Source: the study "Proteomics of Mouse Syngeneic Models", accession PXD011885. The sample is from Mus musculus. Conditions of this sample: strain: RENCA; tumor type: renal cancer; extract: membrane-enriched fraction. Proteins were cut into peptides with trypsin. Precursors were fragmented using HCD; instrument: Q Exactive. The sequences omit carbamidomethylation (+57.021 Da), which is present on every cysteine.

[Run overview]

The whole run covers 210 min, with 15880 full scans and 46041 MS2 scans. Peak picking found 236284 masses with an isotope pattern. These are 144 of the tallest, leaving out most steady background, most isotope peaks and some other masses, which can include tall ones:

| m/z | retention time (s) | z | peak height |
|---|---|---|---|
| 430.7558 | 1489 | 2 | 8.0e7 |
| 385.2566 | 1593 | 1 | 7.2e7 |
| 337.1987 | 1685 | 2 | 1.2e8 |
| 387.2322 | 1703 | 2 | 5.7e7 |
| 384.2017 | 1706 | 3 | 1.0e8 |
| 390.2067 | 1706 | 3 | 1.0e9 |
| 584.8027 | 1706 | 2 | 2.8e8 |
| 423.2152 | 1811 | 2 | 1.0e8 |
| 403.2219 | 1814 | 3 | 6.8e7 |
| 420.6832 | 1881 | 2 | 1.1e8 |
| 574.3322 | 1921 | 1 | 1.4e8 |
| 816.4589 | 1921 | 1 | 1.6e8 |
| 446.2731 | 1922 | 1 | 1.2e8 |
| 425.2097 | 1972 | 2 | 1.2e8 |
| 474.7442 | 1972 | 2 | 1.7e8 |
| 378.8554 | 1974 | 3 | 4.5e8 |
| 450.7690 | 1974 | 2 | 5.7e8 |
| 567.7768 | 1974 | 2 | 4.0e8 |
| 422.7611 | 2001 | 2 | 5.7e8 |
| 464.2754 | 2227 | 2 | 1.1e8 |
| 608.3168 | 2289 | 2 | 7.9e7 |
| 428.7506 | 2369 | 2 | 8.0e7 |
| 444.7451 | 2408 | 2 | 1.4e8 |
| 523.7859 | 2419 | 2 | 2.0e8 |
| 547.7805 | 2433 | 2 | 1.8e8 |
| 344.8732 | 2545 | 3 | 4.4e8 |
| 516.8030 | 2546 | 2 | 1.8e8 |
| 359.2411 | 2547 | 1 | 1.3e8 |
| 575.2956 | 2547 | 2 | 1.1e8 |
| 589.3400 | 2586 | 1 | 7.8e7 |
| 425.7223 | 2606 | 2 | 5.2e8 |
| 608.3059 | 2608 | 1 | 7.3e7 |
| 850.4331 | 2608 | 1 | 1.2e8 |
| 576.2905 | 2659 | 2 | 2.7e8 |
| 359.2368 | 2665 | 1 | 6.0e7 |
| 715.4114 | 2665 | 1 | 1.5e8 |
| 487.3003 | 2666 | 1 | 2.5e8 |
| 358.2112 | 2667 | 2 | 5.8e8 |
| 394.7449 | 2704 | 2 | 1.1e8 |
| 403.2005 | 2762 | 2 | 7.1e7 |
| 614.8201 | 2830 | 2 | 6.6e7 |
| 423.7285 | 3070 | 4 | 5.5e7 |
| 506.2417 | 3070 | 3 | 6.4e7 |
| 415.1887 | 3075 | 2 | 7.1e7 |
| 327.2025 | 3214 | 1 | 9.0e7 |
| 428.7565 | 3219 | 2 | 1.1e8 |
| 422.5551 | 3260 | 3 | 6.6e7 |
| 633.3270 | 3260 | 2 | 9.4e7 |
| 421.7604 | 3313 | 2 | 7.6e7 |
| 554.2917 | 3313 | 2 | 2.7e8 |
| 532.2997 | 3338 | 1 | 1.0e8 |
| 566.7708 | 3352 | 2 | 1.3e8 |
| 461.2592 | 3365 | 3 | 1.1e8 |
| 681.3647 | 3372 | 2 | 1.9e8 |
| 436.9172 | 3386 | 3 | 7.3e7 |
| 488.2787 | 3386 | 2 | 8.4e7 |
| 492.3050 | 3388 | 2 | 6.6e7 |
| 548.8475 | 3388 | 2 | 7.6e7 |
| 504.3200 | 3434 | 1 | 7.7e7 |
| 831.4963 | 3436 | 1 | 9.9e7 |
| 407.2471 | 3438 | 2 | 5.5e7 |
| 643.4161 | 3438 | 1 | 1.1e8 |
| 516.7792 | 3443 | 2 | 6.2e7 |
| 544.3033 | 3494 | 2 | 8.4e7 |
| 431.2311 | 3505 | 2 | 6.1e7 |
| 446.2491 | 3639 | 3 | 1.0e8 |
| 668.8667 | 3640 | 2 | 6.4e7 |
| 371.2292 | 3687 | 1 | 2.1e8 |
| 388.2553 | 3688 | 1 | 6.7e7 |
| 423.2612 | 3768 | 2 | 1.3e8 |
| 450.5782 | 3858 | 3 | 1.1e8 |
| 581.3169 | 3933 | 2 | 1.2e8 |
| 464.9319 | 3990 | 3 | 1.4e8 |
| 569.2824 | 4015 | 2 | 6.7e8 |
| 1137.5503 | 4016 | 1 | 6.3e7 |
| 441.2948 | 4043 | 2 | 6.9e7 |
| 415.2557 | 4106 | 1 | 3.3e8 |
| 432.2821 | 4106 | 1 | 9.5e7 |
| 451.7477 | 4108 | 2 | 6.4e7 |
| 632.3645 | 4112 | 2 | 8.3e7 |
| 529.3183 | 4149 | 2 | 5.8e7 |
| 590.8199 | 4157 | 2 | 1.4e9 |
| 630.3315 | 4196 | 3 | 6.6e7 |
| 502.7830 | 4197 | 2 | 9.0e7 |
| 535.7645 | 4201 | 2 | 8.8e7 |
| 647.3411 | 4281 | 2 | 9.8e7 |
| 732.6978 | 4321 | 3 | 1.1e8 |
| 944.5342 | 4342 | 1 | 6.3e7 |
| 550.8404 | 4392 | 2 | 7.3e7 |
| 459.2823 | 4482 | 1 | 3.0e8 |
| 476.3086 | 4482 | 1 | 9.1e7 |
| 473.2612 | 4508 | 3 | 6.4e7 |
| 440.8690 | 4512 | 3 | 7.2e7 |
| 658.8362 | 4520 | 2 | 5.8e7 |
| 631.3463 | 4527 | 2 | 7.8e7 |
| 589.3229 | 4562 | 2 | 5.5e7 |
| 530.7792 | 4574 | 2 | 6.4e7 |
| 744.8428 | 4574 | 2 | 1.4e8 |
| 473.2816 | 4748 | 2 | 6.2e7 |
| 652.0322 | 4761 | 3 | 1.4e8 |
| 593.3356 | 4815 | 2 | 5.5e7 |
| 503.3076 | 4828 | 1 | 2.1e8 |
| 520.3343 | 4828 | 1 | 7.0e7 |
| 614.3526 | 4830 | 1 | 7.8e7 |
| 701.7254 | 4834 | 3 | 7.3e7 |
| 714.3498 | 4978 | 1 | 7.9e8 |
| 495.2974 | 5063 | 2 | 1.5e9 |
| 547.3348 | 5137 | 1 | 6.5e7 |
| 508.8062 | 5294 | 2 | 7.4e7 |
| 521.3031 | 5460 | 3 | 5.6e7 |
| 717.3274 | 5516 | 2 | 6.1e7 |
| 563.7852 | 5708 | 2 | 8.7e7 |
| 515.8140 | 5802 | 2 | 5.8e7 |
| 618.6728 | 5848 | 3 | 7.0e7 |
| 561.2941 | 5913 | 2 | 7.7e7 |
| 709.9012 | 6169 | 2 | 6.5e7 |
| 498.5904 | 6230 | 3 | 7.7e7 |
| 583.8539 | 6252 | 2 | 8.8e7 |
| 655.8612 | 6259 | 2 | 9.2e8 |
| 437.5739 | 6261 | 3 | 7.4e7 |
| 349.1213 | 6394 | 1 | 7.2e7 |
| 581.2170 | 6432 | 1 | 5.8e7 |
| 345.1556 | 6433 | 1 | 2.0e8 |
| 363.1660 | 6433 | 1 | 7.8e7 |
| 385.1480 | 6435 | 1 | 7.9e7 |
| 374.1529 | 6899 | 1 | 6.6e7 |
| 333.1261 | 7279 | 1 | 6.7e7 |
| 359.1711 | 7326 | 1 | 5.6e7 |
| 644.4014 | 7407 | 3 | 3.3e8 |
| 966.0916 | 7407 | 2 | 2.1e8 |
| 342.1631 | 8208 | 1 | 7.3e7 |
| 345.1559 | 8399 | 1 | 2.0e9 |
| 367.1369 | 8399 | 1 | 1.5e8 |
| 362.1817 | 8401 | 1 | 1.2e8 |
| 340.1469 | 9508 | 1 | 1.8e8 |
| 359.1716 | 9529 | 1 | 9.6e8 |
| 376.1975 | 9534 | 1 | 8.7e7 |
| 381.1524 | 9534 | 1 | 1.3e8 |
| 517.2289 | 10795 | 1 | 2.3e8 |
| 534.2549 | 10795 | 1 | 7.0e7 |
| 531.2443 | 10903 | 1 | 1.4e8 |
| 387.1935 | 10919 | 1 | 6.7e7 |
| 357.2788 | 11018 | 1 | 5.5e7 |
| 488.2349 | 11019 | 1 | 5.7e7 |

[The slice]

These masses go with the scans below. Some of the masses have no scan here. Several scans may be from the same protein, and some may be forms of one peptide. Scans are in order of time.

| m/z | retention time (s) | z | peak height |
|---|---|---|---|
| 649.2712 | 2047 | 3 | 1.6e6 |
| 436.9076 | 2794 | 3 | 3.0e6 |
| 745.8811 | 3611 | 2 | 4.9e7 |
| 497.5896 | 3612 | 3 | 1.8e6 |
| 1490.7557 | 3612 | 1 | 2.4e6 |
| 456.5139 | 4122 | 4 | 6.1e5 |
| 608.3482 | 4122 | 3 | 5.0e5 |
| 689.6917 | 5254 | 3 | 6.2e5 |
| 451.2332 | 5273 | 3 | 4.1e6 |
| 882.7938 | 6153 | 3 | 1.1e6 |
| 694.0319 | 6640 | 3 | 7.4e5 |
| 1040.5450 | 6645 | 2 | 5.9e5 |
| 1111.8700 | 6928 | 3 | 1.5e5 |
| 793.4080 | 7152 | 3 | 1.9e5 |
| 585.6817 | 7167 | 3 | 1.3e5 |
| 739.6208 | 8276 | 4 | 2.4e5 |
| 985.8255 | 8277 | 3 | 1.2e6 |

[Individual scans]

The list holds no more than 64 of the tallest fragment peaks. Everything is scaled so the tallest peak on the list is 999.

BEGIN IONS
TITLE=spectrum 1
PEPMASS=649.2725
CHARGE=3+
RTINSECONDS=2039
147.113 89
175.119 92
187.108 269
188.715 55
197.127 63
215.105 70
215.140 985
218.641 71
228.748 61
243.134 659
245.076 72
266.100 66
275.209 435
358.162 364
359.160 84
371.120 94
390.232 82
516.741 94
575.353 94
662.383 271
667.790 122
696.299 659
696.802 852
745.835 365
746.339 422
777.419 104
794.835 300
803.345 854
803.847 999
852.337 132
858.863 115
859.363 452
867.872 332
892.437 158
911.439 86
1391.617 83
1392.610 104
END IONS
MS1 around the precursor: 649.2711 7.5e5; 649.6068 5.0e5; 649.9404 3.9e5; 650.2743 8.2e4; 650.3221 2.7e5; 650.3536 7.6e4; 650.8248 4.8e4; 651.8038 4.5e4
Fragment annotation: none made
Leading candidate: none found

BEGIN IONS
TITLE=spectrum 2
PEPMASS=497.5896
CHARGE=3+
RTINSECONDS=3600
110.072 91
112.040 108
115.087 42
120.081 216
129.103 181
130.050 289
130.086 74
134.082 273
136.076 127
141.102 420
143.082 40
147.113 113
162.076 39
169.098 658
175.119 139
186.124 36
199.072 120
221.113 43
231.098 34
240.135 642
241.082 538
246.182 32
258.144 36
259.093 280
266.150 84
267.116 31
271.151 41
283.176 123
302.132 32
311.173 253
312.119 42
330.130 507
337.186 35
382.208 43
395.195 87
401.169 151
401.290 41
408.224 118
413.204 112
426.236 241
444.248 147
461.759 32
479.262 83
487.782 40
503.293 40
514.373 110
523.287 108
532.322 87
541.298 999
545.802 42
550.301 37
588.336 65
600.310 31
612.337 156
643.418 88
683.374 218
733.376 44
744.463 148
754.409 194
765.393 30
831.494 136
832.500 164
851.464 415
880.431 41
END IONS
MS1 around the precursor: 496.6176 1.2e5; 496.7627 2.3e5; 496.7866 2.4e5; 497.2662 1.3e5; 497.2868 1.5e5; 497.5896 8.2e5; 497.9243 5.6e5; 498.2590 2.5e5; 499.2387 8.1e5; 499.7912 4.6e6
Fragment annotation: y1+ = 147.11, y4+ = 444.25, y5+ = 541.30, y5++ = 271.15, y6+ = 612.34, y7+ = 683.37, y8+ = 754.41, y9+ = 851.46, y9++ = 426.24, y10++ = 461.76, y12++ = 545.80, b1+ = 130.05, b2+ = 259.09, b3+ = 330.13, b4+ = 401.17, y1-H2O+ = 129.10, y1-NH3+ = 130.09, y2-H2O+ = 258.14, y5-H2O+ = 523.29, b2-H2O+ = 241.08, b3-H2O+ = 312.12, a2+ = 231.10, a3+ = 302.13, int. AA-CO = 115.09, int. AP-CO = 141.10, int. AA = 143.08, int. AP = 169.10, int. AAP = 240.14, int. APP = 266.15, int. AAPA = 311.17, int. PAAP = 337.19, int. PPAE = 395.20, int. PAAPA = 408.22, int. PAAPAA = 479.26
Leading candidate: [Acetyl]-SEAAPAAPAAAPPAEK 0.99

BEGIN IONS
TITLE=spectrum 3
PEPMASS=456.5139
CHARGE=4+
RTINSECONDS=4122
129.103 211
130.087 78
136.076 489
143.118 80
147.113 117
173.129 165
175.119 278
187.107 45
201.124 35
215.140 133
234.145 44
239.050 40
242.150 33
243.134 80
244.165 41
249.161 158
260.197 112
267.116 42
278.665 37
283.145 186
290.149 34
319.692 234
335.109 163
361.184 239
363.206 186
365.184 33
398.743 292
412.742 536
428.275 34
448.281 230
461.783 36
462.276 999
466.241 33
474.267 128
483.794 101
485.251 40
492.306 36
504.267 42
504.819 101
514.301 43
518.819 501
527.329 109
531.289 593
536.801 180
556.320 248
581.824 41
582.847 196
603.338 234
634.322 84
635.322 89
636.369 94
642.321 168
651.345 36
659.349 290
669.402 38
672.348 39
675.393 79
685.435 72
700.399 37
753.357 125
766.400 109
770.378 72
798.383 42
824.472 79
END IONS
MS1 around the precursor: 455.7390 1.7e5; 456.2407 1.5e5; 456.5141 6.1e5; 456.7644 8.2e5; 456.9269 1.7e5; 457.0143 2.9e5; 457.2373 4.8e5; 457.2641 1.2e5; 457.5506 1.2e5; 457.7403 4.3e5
Fragment annotation: y1+ = 175.12, y2+ = 290.15, y3+ = 361.18, y4+ = 474.27, y5+ = 531.29, y6+ = 659.35, y15+++ = 556.32, b5++ = 319.69, b6++ = 363.21, b7+ = 824.47, b7++ = 412.74, b8++ = 462.28, b9++ = 518.82, b10++ = 582.85, b12++ = 675.39, y6-NH3+ = 642.32, y7-NH3+ = 770.38, int. SV = 187.11, int. LQ = 242.15
Leading candidate: RRPLDSVVLQQGLADR 0.99

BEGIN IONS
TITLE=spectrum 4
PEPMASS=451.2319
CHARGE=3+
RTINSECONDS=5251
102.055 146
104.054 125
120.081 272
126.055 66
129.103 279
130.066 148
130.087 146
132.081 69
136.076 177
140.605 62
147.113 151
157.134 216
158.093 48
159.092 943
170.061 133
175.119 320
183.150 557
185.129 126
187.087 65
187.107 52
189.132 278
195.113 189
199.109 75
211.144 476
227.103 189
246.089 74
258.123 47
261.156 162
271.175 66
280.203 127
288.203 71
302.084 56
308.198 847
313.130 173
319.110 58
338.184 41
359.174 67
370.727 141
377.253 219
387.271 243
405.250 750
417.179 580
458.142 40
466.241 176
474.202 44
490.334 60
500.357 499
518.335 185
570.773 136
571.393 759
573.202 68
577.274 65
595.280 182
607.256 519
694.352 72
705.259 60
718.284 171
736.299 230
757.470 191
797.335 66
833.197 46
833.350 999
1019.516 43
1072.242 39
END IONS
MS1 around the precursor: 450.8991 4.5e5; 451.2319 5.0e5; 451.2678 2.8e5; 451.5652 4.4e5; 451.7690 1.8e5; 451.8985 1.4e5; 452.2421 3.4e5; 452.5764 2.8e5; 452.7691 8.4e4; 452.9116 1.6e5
Fragment annotation: y1+ = 175.12, y2+ = 338.18, y3+ = 466.24, y4+ = 595.28, y5+ = 694.35, b2+ = 185.13, y1-NH3+ = 158.09, y4-H2O+ = 577.27, a2+ = 157.13, E immonium = 102.06, M immonium = 104.05, Y immonium = 136.08
Leading candidate: AIMNLDVEQYR 0.90

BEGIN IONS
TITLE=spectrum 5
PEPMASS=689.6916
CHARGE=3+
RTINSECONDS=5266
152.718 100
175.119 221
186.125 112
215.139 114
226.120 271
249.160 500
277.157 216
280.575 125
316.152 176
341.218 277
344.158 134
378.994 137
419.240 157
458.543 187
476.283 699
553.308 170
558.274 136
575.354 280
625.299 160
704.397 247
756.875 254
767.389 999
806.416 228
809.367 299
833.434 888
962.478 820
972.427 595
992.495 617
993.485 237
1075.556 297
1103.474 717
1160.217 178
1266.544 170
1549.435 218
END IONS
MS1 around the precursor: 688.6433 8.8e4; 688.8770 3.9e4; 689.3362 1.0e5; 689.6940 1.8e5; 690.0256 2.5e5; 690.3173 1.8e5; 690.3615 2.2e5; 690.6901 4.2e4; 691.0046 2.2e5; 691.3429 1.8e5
Fragment annotation: y1+ = 175.12, y4+ = 476.28, y5+ = 575.35, y6+ = 704.40, y7+ = 833.43, y8+ = 962.48, y9+ = 1075.56, b5+ = 625.30, b7+ = 767.39, b9+ = 992.50, y3-H2O++ = 186.13, int. LT = 215.14, int. PQ = 226.12, int. EVS = 316.15
Leading candidate: WLSHTAAPQIEEEVSLTR 0.99

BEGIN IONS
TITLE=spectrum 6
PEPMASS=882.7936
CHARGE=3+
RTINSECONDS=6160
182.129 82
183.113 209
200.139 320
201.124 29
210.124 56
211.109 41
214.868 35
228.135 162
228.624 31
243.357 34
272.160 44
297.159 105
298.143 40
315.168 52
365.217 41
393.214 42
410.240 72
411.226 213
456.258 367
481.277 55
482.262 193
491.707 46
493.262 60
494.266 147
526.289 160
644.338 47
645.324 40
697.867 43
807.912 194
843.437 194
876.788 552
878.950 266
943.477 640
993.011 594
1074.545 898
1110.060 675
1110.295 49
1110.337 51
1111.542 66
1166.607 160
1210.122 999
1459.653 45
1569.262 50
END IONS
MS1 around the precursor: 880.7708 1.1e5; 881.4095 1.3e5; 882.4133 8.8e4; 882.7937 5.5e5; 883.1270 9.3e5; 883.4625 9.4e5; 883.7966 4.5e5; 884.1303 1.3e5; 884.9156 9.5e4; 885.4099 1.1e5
Fragment annotation: y4+ = 456.26, y9++ = 526.29, y12++ = 697.87, y14++ = 807.91, y15++ = 843.44, y16++ = 878.95, y17++ = 943.48, y18++ = 993.01, y19++ = 1074.55, y20++ = 1110.06, y21++ = 1166.61, y22++ = 1210.12, b2+ = 228.14, b3+ = 315.17, b2-H2O+ = 210.12, b2-NH3+ = 211.11, b3-H2O+ = 297.16, b3-NH3+ = 298.14, b4-H2O+ = 410.24, b4-NH3+ = 411.23, b5-H2O+ = 481.28, b5-NH3+ = 482.26, b6-H2O+ = 644.34, b6-NH3+ = 645.32, a2+ = 200.14, parent-H2O+++ = 876.79, int. SL-H2O = 183.11, int. SL = 201.12, int. SLA = 272.16
Leading candidate: QVSLAYVEAAGYLTEPVNREPPSR 0.99

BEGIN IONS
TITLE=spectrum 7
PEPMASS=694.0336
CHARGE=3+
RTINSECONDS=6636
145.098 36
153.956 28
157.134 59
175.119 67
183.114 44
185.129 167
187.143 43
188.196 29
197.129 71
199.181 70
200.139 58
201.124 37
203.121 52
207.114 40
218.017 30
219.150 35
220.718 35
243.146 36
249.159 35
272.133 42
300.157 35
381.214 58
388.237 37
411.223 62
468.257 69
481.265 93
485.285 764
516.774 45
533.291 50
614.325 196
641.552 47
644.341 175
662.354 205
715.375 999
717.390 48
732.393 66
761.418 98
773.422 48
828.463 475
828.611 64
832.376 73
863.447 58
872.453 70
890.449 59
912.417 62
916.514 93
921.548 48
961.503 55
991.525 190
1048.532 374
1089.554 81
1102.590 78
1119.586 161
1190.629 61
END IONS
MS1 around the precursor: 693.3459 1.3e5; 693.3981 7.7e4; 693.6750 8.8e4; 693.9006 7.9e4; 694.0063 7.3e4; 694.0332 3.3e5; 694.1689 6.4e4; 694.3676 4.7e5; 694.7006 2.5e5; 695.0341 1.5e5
Fragment annotation: y1+ = 175.12, y3+ = 388.24, y4+ = 485.29, y4++ = 243.15, y5+ = 614.33, y6+ = 715.38, y7+ = 828.46, y8+ = 991.53, y9+ = 1048.53, y10+ = 1119.59, y11+ = 1190.63, b6+ = 662.35, b7+ = 761.42, b8+ = 890.45, b9+ = 961.50, b11+ = 1089.55, y2-NH3+ = 272.13, y4-NH3+ = 468.26, b4-NH3+ = 411.22, b6-H2O+ = 644.34, b8-H2O+ = 872.45, a2+ = 200.14, int. LA-CO = 157.13, int. SL-H2O = 183.11, int. LA = 185.13, int. PV = 197.13, int. SL = 201.12, int. VEA = 300.16
Leading candidate: QVSLAYVEAAGYLTEPVNR 0.99

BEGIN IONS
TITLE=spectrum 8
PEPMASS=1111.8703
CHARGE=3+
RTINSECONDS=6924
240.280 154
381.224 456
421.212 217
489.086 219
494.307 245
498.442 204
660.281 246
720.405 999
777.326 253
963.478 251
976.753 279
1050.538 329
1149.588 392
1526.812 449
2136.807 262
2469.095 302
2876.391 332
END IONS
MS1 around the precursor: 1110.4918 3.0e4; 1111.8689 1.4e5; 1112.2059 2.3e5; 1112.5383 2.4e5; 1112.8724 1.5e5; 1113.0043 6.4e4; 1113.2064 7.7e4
Fragment annotation: y3+ = 381.22, y4+ = 494.31, y6+ = 720.41, y8+ = 963.48, y10+ = 1149.59, b7+ = 660.28
Leading candidate: VSATDADDDVNTYNAAIAYTIVSQDPELPHK 0.90

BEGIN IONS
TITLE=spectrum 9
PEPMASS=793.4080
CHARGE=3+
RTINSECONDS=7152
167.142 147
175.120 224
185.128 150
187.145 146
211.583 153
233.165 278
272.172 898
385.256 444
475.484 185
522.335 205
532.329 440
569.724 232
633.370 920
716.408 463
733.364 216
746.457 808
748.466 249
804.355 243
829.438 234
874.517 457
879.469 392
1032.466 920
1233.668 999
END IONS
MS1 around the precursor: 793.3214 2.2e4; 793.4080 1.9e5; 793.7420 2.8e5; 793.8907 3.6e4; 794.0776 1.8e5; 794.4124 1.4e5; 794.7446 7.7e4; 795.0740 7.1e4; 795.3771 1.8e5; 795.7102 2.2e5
Fragment annotation: y1+ = 175.12, y2+ = 272.17, y3+ = 385.26, y4+ = 532.33, y5+ = 633.37, y6+ = 746.46, y7+ = 874.52, y12+ = 1233.67, b9+ = 804.36, b11+ = 1032.47
Leading candidate: TPGSSSVGMLDLGGGSTQITFLPR 0.90

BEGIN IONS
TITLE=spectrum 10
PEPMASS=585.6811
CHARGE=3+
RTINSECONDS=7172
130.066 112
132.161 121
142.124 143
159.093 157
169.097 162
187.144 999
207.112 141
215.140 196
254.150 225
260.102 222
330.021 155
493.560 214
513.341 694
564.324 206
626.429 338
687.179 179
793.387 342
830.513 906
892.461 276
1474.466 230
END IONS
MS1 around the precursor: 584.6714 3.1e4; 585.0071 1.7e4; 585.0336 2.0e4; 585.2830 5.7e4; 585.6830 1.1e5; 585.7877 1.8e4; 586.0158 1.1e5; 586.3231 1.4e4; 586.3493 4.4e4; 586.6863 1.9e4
Fragment annotation: y5+ = 513.34, y6+ = 626.43, y8+ = 830.51, b2+ = 215.14, a2+ = 187.14, int. PA = 169.10, int. GPV = 254.15, W immonium = 159.09
Leading candidate: TIDKPAWLGFLGPVIK 0.90

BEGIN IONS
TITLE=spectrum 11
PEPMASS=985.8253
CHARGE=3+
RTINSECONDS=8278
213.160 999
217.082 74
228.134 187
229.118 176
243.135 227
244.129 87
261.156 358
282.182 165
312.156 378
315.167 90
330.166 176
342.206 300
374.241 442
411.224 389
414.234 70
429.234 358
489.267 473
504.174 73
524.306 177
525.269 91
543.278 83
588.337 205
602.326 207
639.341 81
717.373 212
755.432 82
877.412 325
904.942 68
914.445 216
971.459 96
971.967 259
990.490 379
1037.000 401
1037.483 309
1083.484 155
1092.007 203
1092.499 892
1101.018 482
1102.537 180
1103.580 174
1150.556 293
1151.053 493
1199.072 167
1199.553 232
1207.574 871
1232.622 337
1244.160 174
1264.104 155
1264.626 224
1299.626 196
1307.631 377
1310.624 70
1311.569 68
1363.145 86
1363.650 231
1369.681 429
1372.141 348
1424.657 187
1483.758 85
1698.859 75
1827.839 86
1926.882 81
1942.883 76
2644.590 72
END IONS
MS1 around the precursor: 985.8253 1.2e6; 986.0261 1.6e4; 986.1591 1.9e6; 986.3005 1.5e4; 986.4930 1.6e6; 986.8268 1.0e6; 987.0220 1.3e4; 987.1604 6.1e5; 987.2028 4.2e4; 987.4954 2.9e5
Fragment annotation: y2+ = 261.16, y3+ = 374.24, y4+ = 489.27, y5+ = 588.34, y6+ = 717.37, y7+ = 877.41, y8+ = 990.49, y9+ = 1103.58, y10+ = 1232.62, y11+ = 1369.68, y16++ = 971.46, y17++ = 1037.00, y18++ = 1101.02, y19++ = 1150.56, y20++ = 1207.57, y21++ = 1264.10, y22++ = 1307.63, y23++ = 1372.14, b2+ = 213.16, b3+ = 342.21, b4+ = 429.23, b7+ = 755.43, y2-NH3+ = 244.13, y15-H2O++ = 904.94, y18-H2O++ = 1092.01, y18-NH3++ = 1092.50, y20-NH3++ = 1199.07, y23-H2O++ = 1363.15, y23-NH3++ = 1363.65, b4-H2O+ = 411.22, b5-H2O+ = 524.31, b6-NH3+ = 639.34, int. ES = 217.08, int. IN = 228.13, int. EV = 229.12, int. LE = 243.14, int. LES-H2O = 312.16, int. SIN = 315.17, int. LES = 330.17, int. SINV = 414.23, int. QMDE = 504.17, y19++ isotope = 1151.05
Leading candidate: VLESINVQMDENTLHEILCEVDLNK 0.99

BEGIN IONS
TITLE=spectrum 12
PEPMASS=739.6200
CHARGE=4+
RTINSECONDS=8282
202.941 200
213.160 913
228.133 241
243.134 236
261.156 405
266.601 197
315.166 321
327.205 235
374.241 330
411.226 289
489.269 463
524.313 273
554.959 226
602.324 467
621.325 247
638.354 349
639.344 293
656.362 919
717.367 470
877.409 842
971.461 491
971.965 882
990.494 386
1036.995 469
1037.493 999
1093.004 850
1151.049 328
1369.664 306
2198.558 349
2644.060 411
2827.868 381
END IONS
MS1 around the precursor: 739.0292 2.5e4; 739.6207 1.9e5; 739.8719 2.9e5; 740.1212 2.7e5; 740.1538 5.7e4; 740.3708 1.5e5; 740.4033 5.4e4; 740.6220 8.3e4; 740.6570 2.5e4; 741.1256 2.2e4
The same neutral mass as scan 11, at another charge and at about the same time. The peaks in common include that scan's b2+, y2+, y3+, y4+, y7+, y8+, y16++ and y17++.
Fragment annotation: y2+ = 261.16, y3+ = 374.24, y4+ = 489.27, y7+ = 877.41, y8+ = 990.49, y16++ = 971.46, y17++ = 1037.00, b2+ = 213.16, b6+ = 656.36, b4-H2O+ = 411.23, b5-H2O+ = 524.31, b6-H2O+ = 638.35, int. IN = 228.13, int. LE = 243.13, int. SIN = 315.17, int. INV = 327.21, y16++ isotope = 971.97, y17++ isotope = 1037.49
Leading candidate: VLESINVQMDENTLHEILCEVDLNK 0.90

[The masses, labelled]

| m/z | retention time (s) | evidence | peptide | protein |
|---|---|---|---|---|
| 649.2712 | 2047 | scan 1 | unknown | - |
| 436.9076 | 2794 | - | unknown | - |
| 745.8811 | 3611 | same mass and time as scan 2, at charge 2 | [Acetyl]-SEAAPAAPAAAPPAEK | H1-2 |
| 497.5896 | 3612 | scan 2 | [Acetyl]-SEAAPAAPAAAPPAEK | H1-2 |
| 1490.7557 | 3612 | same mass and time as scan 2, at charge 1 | [Acetyl]-SEAAPAAPAAAPPAEK | H1-2 |
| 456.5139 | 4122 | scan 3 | RRPLDSVVLQQGLADR | Bcs1l |
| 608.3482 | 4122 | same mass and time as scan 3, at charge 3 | RRPLDSVVLQQGLADR | Bcs1l |
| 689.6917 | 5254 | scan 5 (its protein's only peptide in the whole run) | WLSHTAAPQIEEEVSLTR | Nup98 (rests on one peptide) |
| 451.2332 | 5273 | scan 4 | AIMNLDVEQYR | Gpd2 |
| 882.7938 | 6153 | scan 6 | QVSLAYVEAAGYLTEPVNREPPSR | Gpd2 |
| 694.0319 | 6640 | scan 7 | QVSLAYVEAAGYLTEPVNR | Gpd2 |
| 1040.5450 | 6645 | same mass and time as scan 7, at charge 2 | QVSLAYVEAAGYLTEPVNR | Gpd2 |
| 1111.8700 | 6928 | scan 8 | VSATDADDDVNTYNAAIAYTIVSQDPELPHK | Cdh1 |
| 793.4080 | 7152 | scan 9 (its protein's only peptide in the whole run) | TPGSSSVGMLDLGGGSTQITFLPR | Entpd6 (rests on one peptide) |
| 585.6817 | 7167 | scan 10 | TIDKPAWLGFLGPVIK | Cp |
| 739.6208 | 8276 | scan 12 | VLESINVQMDENTLHEILCEVDLNK | Gpd2 |
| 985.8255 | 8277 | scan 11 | VLESINVQMDENTLHEILCEVDLNK | Gpd2 |

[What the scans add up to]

- Scans 4, 6, 7, 11 and 12: 4 peptides of Glycerol-3-phosphate dehydrogenase, mitochondrial (Gpd2, Q64521). These scans cover residues 34-57, 125-135 and 651-675 of its 727 residues.